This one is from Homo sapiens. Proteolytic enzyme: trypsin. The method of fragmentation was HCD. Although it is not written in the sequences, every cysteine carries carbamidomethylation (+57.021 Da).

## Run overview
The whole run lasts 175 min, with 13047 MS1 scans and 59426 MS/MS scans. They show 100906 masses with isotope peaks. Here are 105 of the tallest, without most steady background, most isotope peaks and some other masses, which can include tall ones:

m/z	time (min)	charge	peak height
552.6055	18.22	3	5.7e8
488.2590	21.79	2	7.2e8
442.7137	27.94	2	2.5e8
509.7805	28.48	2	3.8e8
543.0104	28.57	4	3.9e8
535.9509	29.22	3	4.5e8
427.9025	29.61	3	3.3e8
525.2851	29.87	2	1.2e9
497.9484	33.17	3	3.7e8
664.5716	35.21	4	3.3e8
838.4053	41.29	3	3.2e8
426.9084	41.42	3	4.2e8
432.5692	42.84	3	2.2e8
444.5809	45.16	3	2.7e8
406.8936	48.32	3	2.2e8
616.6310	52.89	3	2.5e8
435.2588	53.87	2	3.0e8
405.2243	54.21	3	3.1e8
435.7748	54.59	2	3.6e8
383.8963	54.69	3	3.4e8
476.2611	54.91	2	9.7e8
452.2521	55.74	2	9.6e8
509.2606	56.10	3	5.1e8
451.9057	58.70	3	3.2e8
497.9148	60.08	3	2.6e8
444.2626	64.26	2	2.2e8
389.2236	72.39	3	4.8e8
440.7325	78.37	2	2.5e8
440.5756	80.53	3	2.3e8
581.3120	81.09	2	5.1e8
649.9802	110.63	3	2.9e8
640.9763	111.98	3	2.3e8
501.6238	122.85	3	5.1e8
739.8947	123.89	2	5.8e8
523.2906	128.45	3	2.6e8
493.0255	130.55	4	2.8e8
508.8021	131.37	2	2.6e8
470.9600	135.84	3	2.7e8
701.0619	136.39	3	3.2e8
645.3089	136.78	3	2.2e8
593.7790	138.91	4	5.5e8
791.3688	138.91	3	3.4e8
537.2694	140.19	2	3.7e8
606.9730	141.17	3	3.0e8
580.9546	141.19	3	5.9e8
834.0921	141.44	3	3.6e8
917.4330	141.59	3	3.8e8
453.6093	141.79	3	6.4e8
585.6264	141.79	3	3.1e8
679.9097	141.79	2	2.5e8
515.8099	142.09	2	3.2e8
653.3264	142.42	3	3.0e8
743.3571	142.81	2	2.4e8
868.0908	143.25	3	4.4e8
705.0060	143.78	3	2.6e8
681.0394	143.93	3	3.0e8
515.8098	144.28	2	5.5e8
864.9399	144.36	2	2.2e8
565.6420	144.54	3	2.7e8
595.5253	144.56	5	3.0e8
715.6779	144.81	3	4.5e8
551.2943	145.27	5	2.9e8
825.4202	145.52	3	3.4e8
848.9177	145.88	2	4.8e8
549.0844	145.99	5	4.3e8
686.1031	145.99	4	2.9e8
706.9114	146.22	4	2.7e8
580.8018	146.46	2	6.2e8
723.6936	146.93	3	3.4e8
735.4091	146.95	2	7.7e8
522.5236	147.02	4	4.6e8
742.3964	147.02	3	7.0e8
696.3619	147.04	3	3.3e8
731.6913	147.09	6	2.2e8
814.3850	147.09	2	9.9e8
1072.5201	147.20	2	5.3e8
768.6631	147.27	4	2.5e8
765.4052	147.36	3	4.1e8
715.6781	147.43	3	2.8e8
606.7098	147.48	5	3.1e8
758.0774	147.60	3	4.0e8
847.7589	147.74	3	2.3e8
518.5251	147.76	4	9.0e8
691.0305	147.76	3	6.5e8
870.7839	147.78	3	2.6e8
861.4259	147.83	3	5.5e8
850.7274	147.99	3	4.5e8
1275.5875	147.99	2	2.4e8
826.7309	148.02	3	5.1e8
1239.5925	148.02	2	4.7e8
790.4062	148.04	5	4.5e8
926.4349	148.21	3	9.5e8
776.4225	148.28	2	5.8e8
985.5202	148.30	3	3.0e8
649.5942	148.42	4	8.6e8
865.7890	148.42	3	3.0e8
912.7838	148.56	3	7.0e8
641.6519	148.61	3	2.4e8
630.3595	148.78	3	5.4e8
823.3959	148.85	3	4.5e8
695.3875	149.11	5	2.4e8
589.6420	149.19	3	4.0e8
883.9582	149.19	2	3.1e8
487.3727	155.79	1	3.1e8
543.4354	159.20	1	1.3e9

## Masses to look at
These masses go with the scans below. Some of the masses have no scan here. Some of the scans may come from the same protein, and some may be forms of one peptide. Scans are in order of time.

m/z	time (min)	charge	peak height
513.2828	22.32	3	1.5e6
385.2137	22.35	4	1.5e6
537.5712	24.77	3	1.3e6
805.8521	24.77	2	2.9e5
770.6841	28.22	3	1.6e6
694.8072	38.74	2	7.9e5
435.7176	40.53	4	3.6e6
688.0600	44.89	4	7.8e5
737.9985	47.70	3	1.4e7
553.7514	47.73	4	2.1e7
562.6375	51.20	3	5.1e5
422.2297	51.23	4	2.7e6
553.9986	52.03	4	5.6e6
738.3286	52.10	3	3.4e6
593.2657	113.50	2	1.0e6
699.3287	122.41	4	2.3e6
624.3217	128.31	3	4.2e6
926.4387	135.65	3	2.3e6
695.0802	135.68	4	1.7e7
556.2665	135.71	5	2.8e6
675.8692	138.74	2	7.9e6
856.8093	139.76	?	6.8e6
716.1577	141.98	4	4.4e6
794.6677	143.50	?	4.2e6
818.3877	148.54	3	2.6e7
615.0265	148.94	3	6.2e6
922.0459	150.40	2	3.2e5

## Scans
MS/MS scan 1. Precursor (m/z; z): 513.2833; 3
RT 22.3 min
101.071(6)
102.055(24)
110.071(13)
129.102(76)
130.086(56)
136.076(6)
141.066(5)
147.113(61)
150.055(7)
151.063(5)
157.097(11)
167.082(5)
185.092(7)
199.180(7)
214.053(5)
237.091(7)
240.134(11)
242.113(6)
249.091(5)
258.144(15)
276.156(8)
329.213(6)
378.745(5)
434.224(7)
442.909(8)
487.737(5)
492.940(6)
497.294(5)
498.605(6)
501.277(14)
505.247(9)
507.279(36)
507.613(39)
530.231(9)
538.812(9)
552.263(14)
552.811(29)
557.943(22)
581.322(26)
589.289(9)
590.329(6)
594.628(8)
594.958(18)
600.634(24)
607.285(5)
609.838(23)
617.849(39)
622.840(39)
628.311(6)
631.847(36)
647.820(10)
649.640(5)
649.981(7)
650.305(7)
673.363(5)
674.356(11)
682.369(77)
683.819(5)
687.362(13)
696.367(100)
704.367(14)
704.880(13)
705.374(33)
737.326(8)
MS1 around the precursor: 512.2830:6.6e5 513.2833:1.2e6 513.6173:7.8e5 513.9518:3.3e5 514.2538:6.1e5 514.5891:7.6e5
Peak labels: 147.113 y1 +K; 276.156 y2 +E; 434.224 y4 +GT; 650.305 y6 +SE; 737.326 y7 +S; 552.811 b9++; 581.322 b10++ +G; 631.847 b11++ +T; 696.367 b12++ +E; 129.102 y1-H2O; 130.086 y1-NH3; 258.144 y2-H2O; 647.820 y11-NH3++; 704.367 y12-NH3++; 622.840 b11-H2O++; 687.362 b12-H2O++; 199.180 a2; 507.279 p-H2O+++; 102.055 E immonium; 136.076 Y immonium; 507.613 p-H2O+++ iso1
Putative peptide: IIRRYVSSEGTEK [confident]

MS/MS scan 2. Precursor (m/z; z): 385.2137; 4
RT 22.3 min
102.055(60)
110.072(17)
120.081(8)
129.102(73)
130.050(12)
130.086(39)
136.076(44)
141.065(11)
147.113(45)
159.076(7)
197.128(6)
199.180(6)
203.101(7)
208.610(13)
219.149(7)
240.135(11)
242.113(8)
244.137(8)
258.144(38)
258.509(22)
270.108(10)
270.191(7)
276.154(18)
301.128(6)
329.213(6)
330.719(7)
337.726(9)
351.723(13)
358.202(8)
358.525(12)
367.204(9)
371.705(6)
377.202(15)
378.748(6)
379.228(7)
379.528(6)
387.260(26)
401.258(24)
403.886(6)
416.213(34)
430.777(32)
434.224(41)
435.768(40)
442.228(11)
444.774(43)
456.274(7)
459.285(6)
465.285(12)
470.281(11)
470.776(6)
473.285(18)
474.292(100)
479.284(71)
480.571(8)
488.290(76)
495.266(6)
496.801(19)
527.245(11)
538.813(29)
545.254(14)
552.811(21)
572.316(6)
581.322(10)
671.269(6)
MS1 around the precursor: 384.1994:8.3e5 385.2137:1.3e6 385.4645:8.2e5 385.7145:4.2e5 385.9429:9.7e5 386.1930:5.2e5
Same neutral mass as scan 1, in a different charge state and at about the same time. The peaks in common include that scan's b9++, b10++, y1, y2 and y4.
Peak labels: 147.113 y1 +K; 276.154 y2 +E; 377.202 y3 +T; 434.224 y4 +G; 270.191 b4++; 351.723 b5++ +Y; 401.258 b6++ +V; 444.774 b7++ +S; 488.290 b8++ +S; 552.811 b9++ +E; 581.322 b10++ +G; 129.102 y1-H2O; 130.086 y1-NH3; 258.144 y2-H2O; 416.213 y4-H2O; 208.610 y4-H2O++; 545.254 y5-H2O; 435.768 b7-H2O++; 479.284 b8-H2O++; 572.316 b10-H2O++; 199.180 a2; 141.065 int GT-H2O; 159.076 int GT; 102.055 E immonium; 136.076 Y immonium
Putative peptide: IIRRYVSSEGTEK [confident]

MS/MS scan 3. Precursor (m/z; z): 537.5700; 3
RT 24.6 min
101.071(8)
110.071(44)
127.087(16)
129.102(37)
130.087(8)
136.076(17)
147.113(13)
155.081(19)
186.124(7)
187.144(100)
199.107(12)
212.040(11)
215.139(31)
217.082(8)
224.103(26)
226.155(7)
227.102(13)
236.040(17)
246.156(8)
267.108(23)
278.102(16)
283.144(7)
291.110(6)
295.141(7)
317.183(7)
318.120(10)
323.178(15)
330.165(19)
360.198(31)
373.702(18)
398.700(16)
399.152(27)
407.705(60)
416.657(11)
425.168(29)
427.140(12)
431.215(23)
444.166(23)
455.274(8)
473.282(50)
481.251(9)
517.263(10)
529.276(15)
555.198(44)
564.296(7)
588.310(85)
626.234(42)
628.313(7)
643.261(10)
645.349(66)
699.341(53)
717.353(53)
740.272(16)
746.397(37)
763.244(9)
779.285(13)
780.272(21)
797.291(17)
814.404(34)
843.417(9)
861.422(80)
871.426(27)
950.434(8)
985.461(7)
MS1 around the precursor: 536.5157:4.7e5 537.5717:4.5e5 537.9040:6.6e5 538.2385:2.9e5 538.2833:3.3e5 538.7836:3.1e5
Peak labels: 246.156 y2 +RA; 360.198 y3 +N; 473.282 y4 +L; 588.310 y5 +D; 717.353 y6 +E; 814.404 y7 +P; 407.705 y7++; 871.426 y8 +G; 985.461 y9 +N; 267.108 b2 +HE; 427.140 b3 +C; 555.198 b4 +Q; 278.102 b4++; 626.234 b5 +A; 740.272 b6 +N; 797.291 b7 +G; 399.152 b7++; 455.274 y4-H2O; 699.341 y6-H2O; 398.700 y7-H2O++; 779.285 b7-H2O; 780.272 b7-NH3; 127.087 int GP-CO; 155.081 int GP; 199.107 int PE-CO; 227.102 int PE; 101.071 Q immonium; 110.071 H immonium
Putative peptide: HECQANGPEDLNRA [confident]

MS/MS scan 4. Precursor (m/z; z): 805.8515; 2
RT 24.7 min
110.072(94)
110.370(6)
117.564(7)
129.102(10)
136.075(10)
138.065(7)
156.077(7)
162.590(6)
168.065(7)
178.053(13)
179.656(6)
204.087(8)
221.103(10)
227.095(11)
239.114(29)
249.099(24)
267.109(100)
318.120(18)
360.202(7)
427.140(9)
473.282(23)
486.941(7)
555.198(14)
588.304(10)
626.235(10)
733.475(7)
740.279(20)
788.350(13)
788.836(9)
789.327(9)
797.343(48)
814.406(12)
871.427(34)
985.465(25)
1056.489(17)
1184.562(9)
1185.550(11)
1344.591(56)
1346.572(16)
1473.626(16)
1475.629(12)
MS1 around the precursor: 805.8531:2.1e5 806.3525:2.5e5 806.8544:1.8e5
Same neutral mass as scan 3, at another charge and at about the same time. Shared peaks include scan 3's b5, b6, y3, y4, y5, y7, y8 and y9.
Peak labels: 360.202 y3 +NRA; 473.282 y4 +L; 588.304 y5 +D; 814.406 y7 +PE; 871.427 y8 +G; 985.465 y9 +N; 1184.562 y11 +QA; 1344.591 y12 +C; 1473.626 y13 +E; 267.109 b2 +HE; 427.140 b3 +C; 555.198 b4 +Q; 626.235 b5 +A; 740.279 b6 +N; 249.099 b2-H2O; 239.114 a2; 797.343 p-NH3++; 110.072 H immonium
Putative peptide: HECQANGPEDLNRA [confident]

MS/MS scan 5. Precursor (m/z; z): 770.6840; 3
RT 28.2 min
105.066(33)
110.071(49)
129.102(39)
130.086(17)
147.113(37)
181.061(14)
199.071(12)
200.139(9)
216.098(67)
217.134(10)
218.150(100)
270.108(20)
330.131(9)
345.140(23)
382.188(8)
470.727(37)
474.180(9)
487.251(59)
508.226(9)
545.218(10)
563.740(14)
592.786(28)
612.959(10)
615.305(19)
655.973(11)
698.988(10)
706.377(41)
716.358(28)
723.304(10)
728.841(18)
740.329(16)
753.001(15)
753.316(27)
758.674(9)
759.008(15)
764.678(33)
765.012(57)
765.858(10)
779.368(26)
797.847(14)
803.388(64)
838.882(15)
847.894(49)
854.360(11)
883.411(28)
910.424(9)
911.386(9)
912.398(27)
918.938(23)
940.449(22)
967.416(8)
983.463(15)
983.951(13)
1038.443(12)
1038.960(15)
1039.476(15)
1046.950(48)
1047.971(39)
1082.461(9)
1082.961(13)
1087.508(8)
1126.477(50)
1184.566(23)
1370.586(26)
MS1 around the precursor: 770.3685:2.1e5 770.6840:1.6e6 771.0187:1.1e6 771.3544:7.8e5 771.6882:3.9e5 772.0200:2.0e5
Peak labels: 147.113 y1 +K; 218.150 y2 +A; 487.251 y5 +PGD; 615.305 y7 +GA; 716.358 y8 +T; 803.388 y9 +S; 940.449 y10 +H; 470.727 y10++; 1087.508 y11 +F; 1184.566 y12 +P; 592.786 y12++; 728.841 y15++ +SGQ; 779.368 y16++ +T; 847.894 y17++ +H; 883.411 y18++ +A; 918.938 y19++ +A; 983.463 y20++ +E; 655.973 y20+++; 1047.971 y21++ +E; 698.988 y21+++; 216.098 b2 +SQ; 345.140 b3 +E; 474.180 b4 +E; 545.218 b5 +A; 753.316 b7 +AH; 854.360 b8 +T; 1126.477 b11 +SGQ; 563.740 b11++; 1370.586 b13 +PF; 797.847 b15++ +HS; 912.398 b18++ +TGA; 1046.950 b21++ +PGD; 1082.461 b22++ +A; 129.102 y1-H2O; 130.086 y1-NH3; 200.139 y2-H2O; 838.882 y17-H2O++; 910.424 y19-NH3++; 1038.960 y21-H2O++; 1039.476 y21-NH3++; 199.071 b2-NH3; 1038.443 b21-NH3++; 764.678 p-H2O+++; 765.012 p-NH3+++; 270.108 int PGD; 330.131 int EEA; 382.188 int PFH; 110.071 H immonium; 1082.961 b22++ iso1
Putative peptide: SQEEAAHTSGQPFHSTGAPGDAK [confident]

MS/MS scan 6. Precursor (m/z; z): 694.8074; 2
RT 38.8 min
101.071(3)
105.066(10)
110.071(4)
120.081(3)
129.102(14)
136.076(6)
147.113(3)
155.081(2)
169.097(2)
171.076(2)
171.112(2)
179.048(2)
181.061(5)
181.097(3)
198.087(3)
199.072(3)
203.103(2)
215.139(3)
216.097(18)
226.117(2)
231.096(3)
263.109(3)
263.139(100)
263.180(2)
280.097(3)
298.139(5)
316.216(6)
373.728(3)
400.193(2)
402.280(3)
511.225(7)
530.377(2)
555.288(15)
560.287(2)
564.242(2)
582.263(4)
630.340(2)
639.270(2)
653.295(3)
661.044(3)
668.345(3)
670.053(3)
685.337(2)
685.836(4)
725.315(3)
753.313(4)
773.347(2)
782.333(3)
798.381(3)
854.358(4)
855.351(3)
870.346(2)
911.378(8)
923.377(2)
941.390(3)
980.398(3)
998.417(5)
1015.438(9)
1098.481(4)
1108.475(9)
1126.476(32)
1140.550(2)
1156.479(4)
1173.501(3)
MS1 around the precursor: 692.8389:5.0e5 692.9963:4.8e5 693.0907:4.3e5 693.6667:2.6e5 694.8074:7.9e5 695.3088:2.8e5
Compared with scan 5, the neutral mass is about 921.43 Da lighter. Shared peaks include that scan's b2, b7, b8 and b11. Moved by the same mass: scan 5's y12 to 263.139 (y2 here).
Peak labels: 263.139 y2 +PF; 773.347 y7; 1173.501 y11; 216.097 b2 +SQ; 753.313 b7; 854.358 b8 +T; 941.390 b9 +S; 998.417 b10 +G; 1126.476 b11 +Q; 1156.479 y11-NH3; 198.087 b2-H2O; 199.072 b2-NH3; 923.377 b9-H2O; 980.398 b10-H2O; 1108.475 b11-H2O; 725.315 a7; 1098.481 a11; 226.117 int QP; 101.071 Q immonium; 110.071 H immonium; 120.081 F immonium
Putative peptide: SQEEAAHTSGQPF [confident]

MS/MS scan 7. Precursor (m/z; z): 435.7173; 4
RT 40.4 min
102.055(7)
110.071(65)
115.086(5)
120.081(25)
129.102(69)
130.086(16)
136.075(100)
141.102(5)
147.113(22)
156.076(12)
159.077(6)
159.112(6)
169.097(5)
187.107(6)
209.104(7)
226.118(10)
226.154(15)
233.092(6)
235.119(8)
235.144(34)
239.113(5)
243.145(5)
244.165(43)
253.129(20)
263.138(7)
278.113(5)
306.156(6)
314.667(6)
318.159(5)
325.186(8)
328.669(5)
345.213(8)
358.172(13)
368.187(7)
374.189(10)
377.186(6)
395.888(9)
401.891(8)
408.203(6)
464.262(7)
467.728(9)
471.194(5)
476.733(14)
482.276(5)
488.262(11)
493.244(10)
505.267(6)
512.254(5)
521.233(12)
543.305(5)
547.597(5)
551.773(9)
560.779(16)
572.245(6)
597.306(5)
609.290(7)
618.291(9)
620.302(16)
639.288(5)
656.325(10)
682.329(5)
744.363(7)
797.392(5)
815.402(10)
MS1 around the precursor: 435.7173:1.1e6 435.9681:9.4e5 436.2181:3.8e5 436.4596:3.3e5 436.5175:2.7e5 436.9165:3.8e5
Peak labels: 147.113 y1 +K; 244.165 y2 +P; 345.213 y3 +T; 482.276 y4 +H; 744.363 y6 +FN[+0.9840]; 815.402 y7 +A; 408.203 y7++; 476.733 y8++ +H; 318.159 y8+++; 512.254 y9++ +A; 560.779 y10++ +P; 374.189 y10+++; 618.291 y11++ +D; 493.244 y13+++ +NK; 547.597 y14+++ +Y; 263.138 b2 +VY; 377.186 b3 +N; 620.302 b5 +KD; 129.102 y1-H2O; 130.086 y1-NH3; 226.154 y2-H2O; 464.262 y4-H2O; 797.392 y7-H2O; 467.728 y8-H2O++; 551.773 y10-H2O++; 609.290 y11-H2O++; 235.144 a2; 141.102 int PA-CO; 169.097 int PA; 209.104 int AH; 239.113 int HT; 243.145 int NK; 278.113 int YN; 306.156 int PAH; 358.172 int NKD; 471.194 int HAFN[+0.9840]; 521.233 int YNKD; 639.288 int PAHAFN[+0.9840]; 110.071 H immonium; 120.081 F immonium; 136.075 Y immonium
Putative peptide: VYNKDPAHAFN[+0.9840]HTPK [confident]

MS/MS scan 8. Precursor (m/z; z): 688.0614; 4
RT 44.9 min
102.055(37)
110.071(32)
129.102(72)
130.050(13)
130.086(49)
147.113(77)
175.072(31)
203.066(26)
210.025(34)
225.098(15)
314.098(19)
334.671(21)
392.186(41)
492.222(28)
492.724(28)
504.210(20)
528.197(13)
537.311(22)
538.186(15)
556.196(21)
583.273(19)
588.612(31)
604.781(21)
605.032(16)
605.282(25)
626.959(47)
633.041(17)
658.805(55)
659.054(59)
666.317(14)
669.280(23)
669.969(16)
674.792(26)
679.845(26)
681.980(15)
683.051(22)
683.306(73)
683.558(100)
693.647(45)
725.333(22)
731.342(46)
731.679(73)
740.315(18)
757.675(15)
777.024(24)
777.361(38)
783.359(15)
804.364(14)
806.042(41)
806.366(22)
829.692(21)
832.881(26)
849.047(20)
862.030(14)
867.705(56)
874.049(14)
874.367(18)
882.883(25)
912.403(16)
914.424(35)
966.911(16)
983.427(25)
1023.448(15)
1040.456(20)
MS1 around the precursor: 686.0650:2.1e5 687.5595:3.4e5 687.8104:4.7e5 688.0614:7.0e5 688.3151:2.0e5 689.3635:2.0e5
Peak labels: 147.113 y1 +K; 334.671 y5++; 783.359 y6 +D; 392.186 y6++; 912.403 y7 +E; 983.427 y8 +A; 492.222 y8++; 804.364 y14++; 588.612 y15+++ +R; 626.959 y16+++ +D; 669.969 y17+++ +E; 693.647 y18+++ +A; 731.342 y19+++ +L; 777.024 y20+++ +H; 806.042 y21+++ +S; 604.781 y21++++; 849.047 y22+++ +E; 203.066 b2 +DS; 556.196 b5 +ESH; 669.280 b6 +L; 740.315 b7 +A; 674.792 b12++; 882.883 b16++; 1040.456 b19++ +AED; 867.705 b23+++; 129.102 y1-H2O; 130.086 y1-NH3; 314.098 b3-H2O; 538.186 b5-H2O; 874.367 b16-NH3++; 175.072 a2; 683.051 p-H2O++++; 683.306 p-NH3++++; 225.098 int SH; 102.055 E immonium; 110.071 H immonium; 492.724 y8++ iso1; 605.032 y21++++ iso1; 605.282 y21++++ iso2; 683.558 p-NH3++++ iso1; 731.679 y19+++ iso1; 777.361 y20+++ iso1
Putative peptide: DSESHLAEDRHAVSTEAEDRSYDK with an M+2 precursor [confident]

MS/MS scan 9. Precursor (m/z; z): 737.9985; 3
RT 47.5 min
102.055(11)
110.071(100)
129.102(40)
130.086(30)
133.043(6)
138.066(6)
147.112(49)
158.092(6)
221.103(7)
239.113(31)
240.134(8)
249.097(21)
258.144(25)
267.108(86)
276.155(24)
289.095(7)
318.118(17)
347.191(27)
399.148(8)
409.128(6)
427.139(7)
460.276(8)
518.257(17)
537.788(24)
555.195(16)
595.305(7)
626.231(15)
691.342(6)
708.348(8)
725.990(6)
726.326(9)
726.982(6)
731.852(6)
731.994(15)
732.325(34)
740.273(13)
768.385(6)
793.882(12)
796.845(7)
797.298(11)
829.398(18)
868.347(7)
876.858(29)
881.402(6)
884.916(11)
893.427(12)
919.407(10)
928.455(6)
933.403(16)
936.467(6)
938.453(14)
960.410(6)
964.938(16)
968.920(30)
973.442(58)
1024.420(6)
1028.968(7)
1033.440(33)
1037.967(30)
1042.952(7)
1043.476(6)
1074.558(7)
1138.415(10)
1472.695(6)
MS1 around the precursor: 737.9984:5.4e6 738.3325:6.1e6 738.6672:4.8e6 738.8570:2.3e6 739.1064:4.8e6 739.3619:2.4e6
Relative to scan 4, the neutral mass is about 601.29 Da heavier. Shared peaks include that scan's b2, b3, b4, b5 and b6. Moved by the same mass: that scan's y4 to 1074.558 (y9 here), y8 to 1472.695 (y13 here).
Peak labels: 147.112 y1 +K; 276.155 y2 +E; 347.191 y3 +A; 460.276 y4 +I; 691.342 y6 +AC; 1074.558 y9 +LNR; 537.788 y9++; 595.305 y10++ +D; 708.348 y12++ +PE; 1472.695 y13 +G; 793.882 y14++ +N; 829.398 y15++ +A; 893.427 y16++ +Q; 973.442 y17++ +C; 1037.967 y18++ +E; 267.108 b2 +HE; 427.139 b3 +C; 555.195 b4 +Q; 626.231 b5 +A; 740.273 b6 +N; 797.298 b7 +G; 399.148 b7++; 1138.415 b10 +PED; 796.845 b14++; 876.858 b15++ +C; 933.403 b16++ +I; 968.920 b17++ +A; 1033.440 b18++ +E; 129.102 y1-H2O; 130.086 y1-NH3; 258.144 y2-H2O; 884.916 y16-NH3++; 964.938 y17-NH3++; 1028.968 y18-H2O++; 249.097 b2-H2O; 409.128 b3-H2O; 868.347 b15-NH3++; 960.410 b17-NH3++; 239.113 a2; 731.994 p-H2O+++; 732.325 p-NH3+++; 289.095 int CQ; 102.055 E immonium; 110.071 H immonium; 133.043 C(cam) immonium
Putative peptide: HECQANGPEDLNRACIAEK [confident]

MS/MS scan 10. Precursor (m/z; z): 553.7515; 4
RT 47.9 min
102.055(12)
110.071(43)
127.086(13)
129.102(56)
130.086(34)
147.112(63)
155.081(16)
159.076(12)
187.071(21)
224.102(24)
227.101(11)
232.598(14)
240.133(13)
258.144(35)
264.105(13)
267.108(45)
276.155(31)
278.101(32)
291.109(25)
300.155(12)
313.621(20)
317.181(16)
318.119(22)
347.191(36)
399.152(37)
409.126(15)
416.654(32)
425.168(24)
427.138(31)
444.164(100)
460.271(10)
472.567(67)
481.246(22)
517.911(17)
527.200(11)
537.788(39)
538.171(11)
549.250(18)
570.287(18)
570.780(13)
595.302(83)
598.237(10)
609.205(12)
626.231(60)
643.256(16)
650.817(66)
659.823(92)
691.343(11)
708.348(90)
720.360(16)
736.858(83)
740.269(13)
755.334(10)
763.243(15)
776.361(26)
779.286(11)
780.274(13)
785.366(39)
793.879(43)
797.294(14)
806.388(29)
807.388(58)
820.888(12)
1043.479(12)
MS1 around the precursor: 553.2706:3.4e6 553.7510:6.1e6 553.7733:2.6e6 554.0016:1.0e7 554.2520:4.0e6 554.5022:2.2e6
The same neutral mass as scan 9, in a different charge state and at about the same time. Shared peaks include that scan's y2, y3, y4, y6, y9++, y10++, y12++ and y14++.
Peak labels: 147.112 y1 +K; 276.155 y2 +E; 347.191 y3 +A; 460.271 y4 +I; 691.343 y6 +AC; 481.246 y8++ +NR; 537.788 y9++ +L; 595.302 y10++ +D; 659.823 y11++ +E; 708.348 y12++ +P; 472.567 y12+++; 736.858 y13++ +G; 793.879 y14++ +N; 267.108 b2 +HE; 427.138 b3 +C; 278.101 b4++ +Q; 626.231 b5 +A; 313.621 b5++; 740.269 b6 +N; 797.294 b7 +G; 399.152 b7++; 129.102 y1-H2O; 130.086 y1-NH3; 258.144 y2-H2O; 650.817 y11-H2O++; 785.366 y14-NH3++; 820.888 y15-NH3++; 409.126 b3-H2O; 538.171 b4-NH3; 609.205 b5-NH3; 779.286 b7-H2O; 780.274 b7-NH3; 598.237 a5; 549.250 p-H2O++++; 127.086 int GP-CO; 155.081 int GP; 227.101 int PE; 102.055 E immonium; 110.071 H immonium
Putative peptide: HECQANGPEDLNRACIAEK [confident]

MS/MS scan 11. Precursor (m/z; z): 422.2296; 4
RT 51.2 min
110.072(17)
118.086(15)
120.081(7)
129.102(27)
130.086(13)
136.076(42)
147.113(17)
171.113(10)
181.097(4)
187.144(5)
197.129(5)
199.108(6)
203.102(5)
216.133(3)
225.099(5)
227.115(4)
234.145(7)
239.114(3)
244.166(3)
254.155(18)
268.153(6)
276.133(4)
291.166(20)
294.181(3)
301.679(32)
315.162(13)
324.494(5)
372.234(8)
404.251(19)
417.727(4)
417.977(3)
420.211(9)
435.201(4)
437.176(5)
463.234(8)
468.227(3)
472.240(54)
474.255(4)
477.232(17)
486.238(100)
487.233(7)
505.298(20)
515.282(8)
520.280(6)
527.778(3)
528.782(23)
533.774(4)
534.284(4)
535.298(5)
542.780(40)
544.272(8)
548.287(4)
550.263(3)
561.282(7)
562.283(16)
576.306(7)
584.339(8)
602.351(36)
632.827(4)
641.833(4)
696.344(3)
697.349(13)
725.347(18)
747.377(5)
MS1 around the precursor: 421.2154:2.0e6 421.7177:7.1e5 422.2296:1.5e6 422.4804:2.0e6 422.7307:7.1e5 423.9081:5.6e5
Peak labels: 147.113 y1 +K; 234.145 y2 +S; 291.166 y3 +G; 404.251 y4 +L; 505.298 y5 +T; 602.351 y6 +P; 301.679 y6++; 527.778 y10++; 576.306 y11++ +P; 372.234 b3 +SRK; 535.298 b4 +Y; 268.153 b4++; 747.377 b6 +PD; 486.238 b8++ +SH; 324.494 b8+++; 542.780 b9++ +L; 641.833 b11++ +PT; 129.102 y1-H2O; 130.086 y1-NH3; 216.133 y2-H2O; 584.339 y6-H2O; 227.115 b2-NH3; 477.232 b8-H2O++; 533.774 b9-H2O++; 632.827 b11-H2O++; 417.727 p-H2O++++; 417.977 p-NH3++++; 171.113 int LG; 181.097 int PT-H2O; 199.108 int PT; 225.099 int SH; 437.176 int PDSH; 550.263 int PDSHL; 110.072 H immonium; 136.076 Y immonium
Putative peptide: SRKYPDSHLPTLGSK [confident]

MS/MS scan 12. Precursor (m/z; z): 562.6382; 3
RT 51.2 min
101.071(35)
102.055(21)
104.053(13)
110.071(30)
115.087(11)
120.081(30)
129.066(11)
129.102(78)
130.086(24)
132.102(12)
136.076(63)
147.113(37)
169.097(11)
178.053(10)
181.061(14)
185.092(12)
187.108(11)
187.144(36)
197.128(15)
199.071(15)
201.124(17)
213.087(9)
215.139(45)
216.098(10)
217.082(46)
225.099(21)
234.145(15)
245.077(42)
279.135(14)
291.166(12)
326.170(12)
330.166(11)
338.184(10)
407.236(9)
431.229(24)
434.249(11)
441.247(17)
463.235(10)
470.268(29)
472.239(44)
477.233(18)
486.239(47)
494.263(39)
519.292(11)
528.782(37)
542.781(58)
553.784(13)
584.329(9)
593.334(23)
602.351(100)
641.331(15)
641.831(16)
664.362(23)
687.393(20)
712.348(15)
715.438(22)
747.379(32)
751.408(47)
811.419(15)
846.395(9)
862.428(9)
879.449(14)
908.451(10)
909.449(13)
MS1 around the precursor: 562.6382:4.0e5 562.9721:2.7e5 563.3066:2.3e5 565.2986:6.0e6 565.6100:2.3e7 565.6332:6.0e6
Same neutral mass as scan 11, at another charge and at about the same time. Shared peaks include that scan's b6, b8++, b9++, b11++, y1, y2, y3 and y6.
Peak labels: 147.113 y1 +K; 234.145 y2 +S; 291.166 y3 +G; 602.351 y6 +PTL; 715.438 y7 +L; 470.268 y9++ +SH; 747.379 b6; 486.239 b8++ +SH; 542.781 b9++ +L; 641.831 b11++ +PT; 129.102 y1-H2O; 130.086 y1-NH3; 477.233 b8-H2O++; 338.184 int SHL; 110.071 H immonium; 136.076 Y immonium
Putative peptide: SRKYPDSHLPTLGSK [confident]

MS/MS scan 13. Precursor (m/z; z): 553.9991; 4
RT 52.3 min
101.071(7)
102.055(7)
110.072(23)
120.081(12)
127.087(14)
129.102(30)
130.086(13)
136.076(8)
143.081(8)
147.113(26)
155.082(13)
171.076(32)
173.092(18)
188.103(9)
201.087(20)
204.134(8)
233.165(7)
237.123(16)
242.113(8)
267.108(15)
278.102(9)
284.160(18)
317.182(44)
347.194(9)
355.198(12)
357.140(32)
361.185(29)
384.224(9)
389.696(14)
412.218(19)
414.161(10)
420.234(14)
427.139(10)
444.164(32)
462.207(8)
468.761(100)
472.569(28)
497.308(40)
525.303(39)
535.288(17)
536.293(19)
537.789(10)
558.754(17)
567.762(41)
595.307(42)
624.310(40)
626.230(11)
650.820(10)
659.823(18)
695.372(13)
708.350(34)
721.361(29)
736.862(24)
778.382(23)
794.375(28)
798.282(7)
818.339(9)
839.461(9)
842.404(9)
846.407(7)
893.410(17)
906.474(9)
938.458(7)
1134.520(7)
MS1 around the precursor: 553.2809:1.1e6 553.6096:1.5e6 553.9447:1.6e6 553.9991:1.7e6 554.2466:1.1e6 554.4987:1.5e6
Compared with scan 10, this peptide measures about 0.99 Da heavier. Shared peaks include that scan's y1, y3, y9++, y10++, y11++, y12++, y12+++ and y13++. Moved by the same mass, divided by the ion's charge: scan 10's b7 to 798.282, y14++ to 794.375.
Peak labels: 147.113 y1 +K; 347.194 y3 +AE; 537.789 y9++; 595.307 y10++ +D; 659.823 y11++ +E; 708.350 y12++ +P; 472.569 y12+++; 736.862 y13++ +G; 794.375 y14++ +N[+0.9840]; 267.108 b2 +HE; 427.139 b3 +C; 278.102 b4++ +Q; 626.230 b5 +A; 798.282 b7 +N[+0.9840]G; 129.102 y1-H2O; 130.086 y1-NH3; 650.820 y11-H2O++; 101.071 Q immonium; 102.055 E immonium; 110.072 H immonium
Putative peptide: HECQAN[+0.9840]GPEDLNRACIAEK [confident]

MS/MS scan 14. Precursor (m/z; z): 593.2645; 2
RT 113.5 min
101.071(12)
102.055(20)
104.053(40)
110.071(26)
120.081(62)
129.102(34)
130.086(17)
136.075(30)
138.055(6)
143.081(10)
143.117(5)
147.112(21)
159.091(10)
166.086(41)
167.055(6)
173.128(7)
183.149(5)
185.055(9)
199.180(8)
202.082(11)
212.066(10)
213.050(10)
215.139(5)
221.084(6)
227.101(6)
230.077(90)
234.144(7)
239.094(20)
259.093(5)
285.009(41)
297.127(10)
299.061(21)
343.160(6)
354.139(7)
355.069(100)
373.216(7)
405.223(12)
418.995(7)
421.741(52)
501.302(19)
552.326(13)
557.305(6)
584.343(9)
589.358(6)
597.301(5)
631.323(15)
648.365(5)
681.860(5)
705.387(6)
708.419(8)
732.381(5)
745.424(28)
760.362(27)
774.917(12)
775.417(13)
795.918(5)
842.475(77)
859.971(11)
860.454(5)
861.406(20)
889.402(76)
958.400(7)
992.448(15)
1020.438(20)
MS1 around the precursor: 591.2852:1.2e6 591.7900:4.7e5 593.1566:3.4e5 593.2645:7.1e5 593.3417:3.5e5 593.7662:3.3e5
Peak labels: 166.086 y1 +F; 297.127 y2 +M; 405.223 b3 +RFT; 631.323 b5 +PE; 760.362 b6 +E; 889.402 b7 +E; 1020.438 b8 +M; 861.406 a7; 992.448 a8; 102.055 E immonium; 104.053 M immonium; 120.081 F immonium
Putative peptide: RFTPEEEMF [confident]

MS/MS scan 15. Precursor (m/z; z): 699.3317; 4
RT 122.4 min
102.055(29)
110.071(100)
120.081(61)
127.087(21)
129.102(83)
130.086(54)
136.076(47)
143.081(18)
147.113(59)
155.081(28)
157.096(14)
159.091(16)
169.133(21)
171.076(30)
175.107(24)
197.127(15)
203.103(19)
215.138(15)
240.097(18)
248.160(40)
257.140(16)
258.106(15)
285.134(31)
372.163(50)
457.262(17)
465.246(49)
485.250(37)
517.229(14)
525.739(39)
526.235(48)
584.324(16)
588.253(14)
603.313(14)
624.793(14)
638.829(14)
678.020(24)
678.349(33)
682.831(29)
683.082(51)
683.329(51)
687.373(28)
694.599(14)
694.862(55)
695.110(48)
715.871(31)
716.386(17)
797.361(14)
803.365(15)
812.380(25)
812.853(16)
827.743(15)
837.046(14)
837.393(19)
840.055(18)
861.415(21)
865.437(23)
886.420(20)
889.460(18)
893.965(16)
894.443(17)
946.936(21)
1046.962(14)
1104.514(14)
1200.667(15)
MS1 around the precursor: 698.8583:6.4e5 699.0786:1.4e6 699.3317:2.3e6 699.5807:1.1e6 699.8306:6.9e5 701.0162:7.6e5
Peak labels: 147.113 y1 +K; 248.160 y2 +T; 797.361 y7; 812.380 y13++; 837.046 y21+++; 285.134 b2 +HF; 588.253 b5 +VGM[+15.9949]; 129.102 y1-H2O; 130.086 y1-NH3; 803.365 y13-H2O++; 683.329 b6-H2O; 257.140 a2; 683.082 p-CH4SO++++; 102.055 E immonium; 110.071 H immonium; 120.081 F immonium; 136.076 Y immonium
Putative peptide: HFVGM[+15.9949]LPEKDCRYALYDASFETK with an M+1 precursor [probable]

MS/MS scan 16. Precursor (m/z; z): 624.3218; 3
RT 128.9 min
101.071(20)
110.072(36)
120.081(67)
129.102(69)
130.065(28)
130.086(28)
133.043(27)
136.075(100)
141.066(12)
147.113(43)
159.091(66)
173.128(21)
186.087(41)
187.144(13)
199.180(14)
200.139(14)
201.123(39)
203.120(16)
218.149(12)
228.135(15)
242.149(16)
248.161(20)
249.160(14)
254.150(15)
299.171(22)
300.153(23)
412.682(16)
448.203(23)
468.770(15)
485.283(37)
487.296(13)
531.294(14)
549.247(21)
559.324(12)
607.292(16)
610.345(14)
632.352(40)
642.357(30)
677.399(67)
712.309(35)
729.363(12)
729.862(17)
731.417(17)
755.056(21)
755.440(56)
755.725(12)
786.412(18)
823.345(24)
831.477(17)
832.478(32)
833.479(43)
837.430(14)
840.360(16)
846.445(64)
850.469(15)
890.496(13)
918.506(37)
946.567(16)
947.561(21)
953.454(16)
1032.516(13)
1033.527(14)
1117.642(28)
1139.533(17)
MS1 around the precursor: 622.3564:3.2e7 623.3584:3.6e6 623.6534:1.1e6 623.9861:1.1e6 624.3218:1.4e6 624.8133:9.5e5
Peak labels: 147.113 y1 +K; 248.161 y2 +T; 549.247 y5 +GDE; 712.309 y6 +Y; 840.360 y7 +Q; 953.454 y8 +L; 642.357 b6; 755.440 b7 +L; 918.506 b8 +Y; 129.102 y1-H2O; 130.086 y1-NH3; 823.345 y7-NH3; 101.071 Q immonium; 136.075 Y immonium
Putative peptide: ERSLGVLYLQYGDETK [confident]

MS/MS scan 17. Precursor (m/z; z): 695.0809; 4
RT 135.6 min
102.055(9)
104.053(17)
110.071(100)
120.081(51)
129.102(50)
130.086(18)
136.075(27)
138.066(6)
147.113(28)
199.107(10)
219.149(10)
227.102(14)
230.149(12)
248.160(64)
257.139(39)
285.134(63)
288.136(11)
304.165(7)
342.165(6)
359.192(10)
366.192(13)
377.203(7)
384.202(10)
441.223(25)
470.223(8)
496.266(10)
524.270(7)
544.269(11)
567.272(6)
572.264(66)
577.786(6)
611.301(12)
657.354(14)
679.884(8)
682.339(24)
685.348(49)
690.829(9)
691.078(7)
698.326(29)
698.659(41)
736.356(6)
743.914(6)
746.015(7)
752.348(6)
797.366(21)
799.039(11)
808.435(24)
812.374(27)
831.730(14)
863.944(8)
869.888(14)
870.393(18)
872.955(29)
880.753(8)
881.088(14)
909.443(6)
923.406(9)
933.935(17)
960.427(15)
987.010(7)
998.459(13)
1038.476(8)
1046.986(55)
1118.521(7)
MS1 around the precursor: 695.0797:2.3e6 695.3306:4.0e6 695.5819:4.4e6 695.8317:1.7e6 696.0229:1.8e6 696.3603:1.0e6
Peak labels: 147.113 y1 +K; 248.160 y2 +T; 377.203 y3 +E; 524.270 y4 +F; 611.301 y5 +S; 682.339 y6 +A; 797.366 y7 +D; 960.427 y8 +Y; 812.374 y13++; 869.888 y14++ +D; 933.935 y15++ +K; 998.459 y16++ +E; 1046.986 y17++ +P; 698.326 y17+++; 831.730 y21+++; 880.753 y22+++ +F; 285.134 b2 +HF; 384.202 b3 +V; 441.223 b4 +G; 572.264 b5 +M; 685.348 b6 +L; 577.786 b10++; 909.443 b15++; 129.102 y1-H2O; 130.086 y1-NH3; 230.149 y2-H2O; 359.192 y3-H2O; 1038.476 y17-NH3++; 366.192 b3-H2O; 1118.521 b19-H2O++; 257.139 a2; 544.269 a5; 657.354 a6; 690.829 p-NH3++++; 199.107 int PE-CO; 227.102 int PE; 288.136 int VGM; 304.165 int FVG; 470.223 int PEKD; 102.055 E immonium; 104.053 M immonium; 110.071 H immonium; 120.081 F immonium; 136.075 Y immonium; 691.078 p-NH3++++ iso1; 698.659 y17+++ iso1; 870.393 y14++ iso1; 881.088 y22+++ iso1
Putative peptide: HFVGMLPEKDCRYALYDASFETK [confident]

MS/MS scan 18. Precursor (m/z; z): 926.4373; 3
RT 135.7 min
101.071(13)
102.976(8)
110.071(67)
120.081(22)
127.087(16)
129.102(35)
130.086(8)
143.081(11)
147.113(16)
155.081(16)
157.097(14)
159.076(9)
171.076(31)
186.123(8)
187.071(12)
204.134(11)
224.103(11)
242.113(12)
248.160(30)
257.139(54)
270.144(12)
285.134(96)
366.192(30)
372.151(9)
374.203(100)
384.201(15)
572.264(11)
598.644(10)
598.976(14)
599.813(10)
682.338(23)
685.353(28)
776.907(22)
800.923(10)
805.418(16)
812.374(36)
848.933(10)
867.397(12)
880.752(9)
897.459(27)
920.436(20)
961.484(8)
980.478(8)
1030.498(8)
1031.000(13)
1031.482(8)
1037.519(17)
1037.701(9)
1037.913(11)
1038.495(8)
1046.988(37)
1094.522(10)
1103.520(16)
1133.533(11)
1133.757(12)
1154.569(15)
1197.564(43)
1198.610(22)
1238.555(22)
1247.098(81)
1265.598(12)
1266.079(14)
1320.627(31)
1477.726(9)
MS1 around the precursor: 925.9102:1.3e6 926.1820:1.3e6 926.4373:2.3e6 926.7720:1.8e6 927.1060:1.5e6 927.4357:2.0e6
The same neutral mass as scan 17, at another charge and at about the same time. Recurring here: scan 17's b5, b6, y1, y2, y6, y13++, y17++ and y22+++.
Peak labels: 147.113 y1 +K; 248.160 y2 +T; 682.338 y6; 812.374 y13++; 1046.988 y17++; 1103.520 y18++ +L; 1197.564 y20++ +GM; 1247.098 y21++ +V; 1320.627 y22++ +F; 880.752 y22+++; 285.134 b2 +HF; 384.201 b3 +V; 572.264 b5 +GM; 685.353 b6 +L; 1154.569 b10; 1265.598 b21++; 129.102 y1-H2O; 130.086 y1-NH3; 1094.522 y18-H2O++; 1238.555 y21-NH3++; 366.192 b3-H2O; 257.139 a2; 920.436 p-H2O+++; 157.097 int VG; 159.076 int AS; 187.071 int DA; 110.071 H immonium; 120.081 F immonium
Putative peptide: HFVGMLPEKDCRYALYDASFETK [probable]

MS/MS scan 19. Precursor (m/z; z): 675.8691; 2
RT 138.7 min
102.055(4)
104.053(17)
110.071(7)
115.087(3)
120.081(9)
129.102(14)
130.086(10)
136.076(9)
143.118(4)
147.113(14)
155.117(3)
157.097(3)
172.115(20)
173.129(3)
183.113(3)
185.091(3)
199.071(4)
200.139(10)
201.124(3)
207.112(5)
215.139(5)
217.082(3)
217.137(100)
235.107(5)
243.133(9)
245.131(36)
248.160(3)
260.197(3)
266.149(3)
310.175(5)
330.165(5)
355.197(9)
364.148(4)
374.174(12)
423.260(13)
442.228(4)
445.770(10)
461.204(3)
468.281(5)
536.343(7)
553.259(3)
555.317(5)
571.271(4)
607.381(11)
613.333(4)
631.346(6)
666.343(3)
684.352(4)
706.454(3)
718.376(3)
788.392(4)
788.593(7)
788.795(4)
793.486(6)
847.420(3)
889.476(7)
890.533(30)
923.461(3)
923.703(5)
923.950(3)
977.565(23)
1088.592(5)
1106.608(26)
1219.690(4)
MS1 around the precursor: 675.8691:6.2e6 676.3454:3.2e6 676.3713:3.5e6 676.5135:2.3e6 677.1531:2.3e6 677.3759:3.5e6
Peak labels: 147.113 y1 +K; 260.197 y2 +I; 423.260 y3 +Y; 536.343 y4 +I; 607.381 y5 +A; 706.454 y6 +V; 793.486 y7 +S; 890.533 y8 +P; 445.770 y8++; 977.565 y9 +S; 1106.608 y10 +E; 1219.690 y11 +L; 245.131 b2 +ML; 374.174 b3 +E; 461.204 b4 +S; 129.102 y1-H2O; 130.086 y1-NH3; 1088.592 y10-H2O; 217.137 a2; 157.097 int SP-CO; 185.091 int SP; 199.071 int ES-H2O; 215.139 int LE-CO; 217.082 int ES; 243.133 int LE; 330.165 int LES; 355.197 int PSVA; 468.281 int PSVAI; 631.346 int PSVAIY; 102.055 E immonium; 104.053 M immonium; 136.076 Y immonium
Putative peptide: MLESPSVAIYIK [confident]

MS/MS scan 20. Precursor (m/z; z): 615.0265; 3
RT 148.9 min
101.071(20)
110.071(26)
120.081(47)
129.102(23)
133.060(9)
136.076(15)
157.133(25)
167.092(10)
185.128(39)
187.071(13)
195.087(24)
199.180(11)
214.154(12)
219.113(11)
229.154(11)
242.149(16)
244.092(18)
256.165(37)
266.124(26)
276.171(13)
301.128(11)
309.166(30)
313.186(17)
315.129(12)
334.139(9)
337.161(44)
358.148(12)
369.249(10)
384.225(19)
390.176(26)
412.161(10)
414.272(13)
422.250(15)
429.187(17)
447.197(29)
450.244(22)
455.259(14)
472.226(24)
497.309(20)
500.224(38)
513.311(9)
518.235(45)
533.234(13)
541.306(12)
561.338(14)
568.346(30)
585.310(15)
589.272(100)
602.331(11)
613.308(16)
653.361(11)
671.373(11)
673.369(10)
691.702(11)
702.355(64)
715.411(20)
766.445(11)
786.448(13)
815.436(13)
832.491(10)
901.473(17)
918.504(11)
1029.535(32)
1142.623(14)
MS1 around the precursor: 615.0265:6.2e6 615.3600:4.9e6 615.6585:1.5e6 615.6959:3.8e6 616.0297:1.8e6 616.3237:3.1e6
Peak labels: 229.154 y2 +PI; 414.272 y4 +KG; 561.338 y5 +F; 832.491 y8 +SAL; 242.149 b2 +QI; 313.186 b3 +A; 671.373 b7; 653.361 b7-H2O; 766.445 b8-H2O; 101.071 a1; 214.154 a2; 120.081 F immonium
Putative peptide: QIASLTGLVQSALFKGPI [probable]

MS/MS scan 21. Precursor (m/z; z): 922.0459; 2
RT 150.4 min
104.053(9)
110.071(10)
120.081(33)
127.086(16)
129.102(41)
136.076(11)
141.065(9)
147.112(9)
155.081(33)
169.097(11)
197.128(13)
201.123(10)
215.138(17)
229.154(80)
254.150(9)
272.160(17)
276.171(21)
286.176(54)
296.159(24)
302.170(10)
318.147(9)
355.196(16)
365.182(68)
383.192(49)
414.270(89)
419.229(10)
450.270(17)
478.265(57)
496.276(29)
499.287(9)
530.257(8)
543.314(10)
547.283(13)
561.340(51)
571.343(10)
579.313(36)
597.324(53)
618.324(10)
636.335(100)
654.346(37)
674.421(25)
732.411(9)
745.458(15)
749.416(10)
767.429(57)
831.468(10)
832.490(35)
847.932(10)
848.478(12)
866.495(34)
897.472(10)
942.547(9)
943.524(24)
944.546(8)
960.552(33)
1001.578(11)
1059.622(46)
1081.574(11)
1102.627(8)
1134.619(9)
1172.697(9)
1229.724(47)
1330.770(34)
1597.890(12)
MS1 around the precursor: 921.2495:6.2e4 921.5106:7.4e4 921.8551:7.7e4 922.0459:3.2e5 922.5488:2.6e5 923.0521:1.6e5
Same neutral mass as scan 20, at another charge. The peaks in common include scan 20's y2, y4, y5 and y8.
Peak labels: 229.154 y2 +PI; 286.176 y3 +G; 414.270 y4 +K; 561.340 y5 +F; 674.421 y6 +L; 745.458 y7 +A; 832.490 y8 +S; 960.552 y9 +Q; 1059.622 y10 +V; 1172.697 y11 +L; 1229.724 y12 +G; 1330.770 y13 +T; 942.547 y9-H2O; 943.524 y9-NH3; 296.159 b3-NH3; 383.192 b4-NH3; 496.276 b5-NH3; 597.324 b6-NH3; 654.346 b7-NH3; 767.429 b8-NH3; 866.495 b9-NH3; 1081.574 b11-NH3; 1597.890 b16-NH3; 127.086 int GP-CO; 155.081 int GP; 197.128 int LT-H2O; 201.123 int SL; 215.138 int LT; 254.150 int IAS-H2O; 272.160 int IAS; 276.171 int FK; 302.170 int SLT; 419.229 int SALF; 120.081 F immonium
Putative peptide: QIASLTGLVQSALFKGPI [probable]

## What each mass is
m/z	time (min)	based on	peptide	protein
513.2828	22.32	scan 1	IIRRYVSSEGTEK	ANK2
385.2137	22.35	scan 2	IIRRYVSSEGTEK	ANK2
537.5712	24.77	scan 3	HECQANGPEDLNRA	DSTN
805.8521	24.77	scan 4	HECQANGPEDLNRA	DSTN
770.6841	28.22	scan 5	SQEEAAHTSGQPFHSTGAPGDAK	KIAA1217
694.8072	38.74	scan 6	SQEEAAHTSGQPF	KIAA1217
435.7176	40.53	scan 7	VYNKDPAHAFN[+0.9840]HTPK	KIAA1217
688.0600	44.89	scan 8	DSESHLAEDRHAVSTEAEDRSYDK with an M+2 precursor	ANK2
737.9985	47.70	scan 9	HECQANGPEDLNRACIAEK	DSTN
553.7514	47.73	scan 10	HECQANGPEDLNRACIAEK	DSTN
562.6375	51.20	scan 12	SRKYPDSHLPTLGSK	KIAA1217
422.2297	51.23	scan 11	SRKYPDSHLPTLGSK	KIAA1217
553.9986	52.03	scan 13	HECQAN[+0.9840]GPEDLNRACIAEK	DSTN
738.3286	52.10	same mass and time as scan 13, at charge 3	HECQAN[+0.9840]GPEDLNRACIAEK	DSTN
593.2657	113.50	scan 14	RFTPEEEMF	ANK2
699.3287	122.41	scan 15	HFVGM[+15.9949]LPEKDCRYALYDASFETK with an M+1 precursor	DSTN
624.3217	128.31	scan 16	ERSLGVLYLQYGDETK	KIAA1217
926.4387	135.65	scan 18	HFVGMLPEKDCRYALYDASFETK	DSTN
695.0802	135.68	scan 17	HFVGMLPEKDCRYALYDASFETK	DSTN
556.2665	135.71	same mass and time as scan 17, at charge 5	HFVGMLPEKDCRYALYDASFETK	DSTN
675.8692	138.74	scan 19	MLESPSVAIYIK	KIAA1217
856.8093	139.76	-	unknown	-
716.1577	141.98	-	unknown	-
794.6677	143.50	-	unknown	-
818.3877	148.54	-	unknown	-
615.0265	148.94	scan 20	QIASLTGLVQSALFKGPI	KIAA1217
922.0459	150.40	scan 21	QIASLTGLVQSALFKGPI	KIAA1217

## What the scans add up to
- Scans 1, 2, 8 and 14: 3 peptides of Ankyrin-2 (ANK2, Q01484). These scans cover residues 2581-2589, 2738-2761 and 3903-3915 of its 3957 residues.
- Scans 3, 4, 9, 10, 13, 15, 17 and 18: 3 peptides of Destrin (DSTN, P60981). These scans cover residues 70-92 and 133-151 of its 165 residues.
- Scans 5, 6, 7, 11, 12, 16, 19, 20 and 21: 7 peptides of Sickle tail protein homolog (KIAA1217, Q5T5P2). These scans cover residues 181-196, 226-237, 261-275, 455-469, 569-586 and 851-873 of its 1943 residues.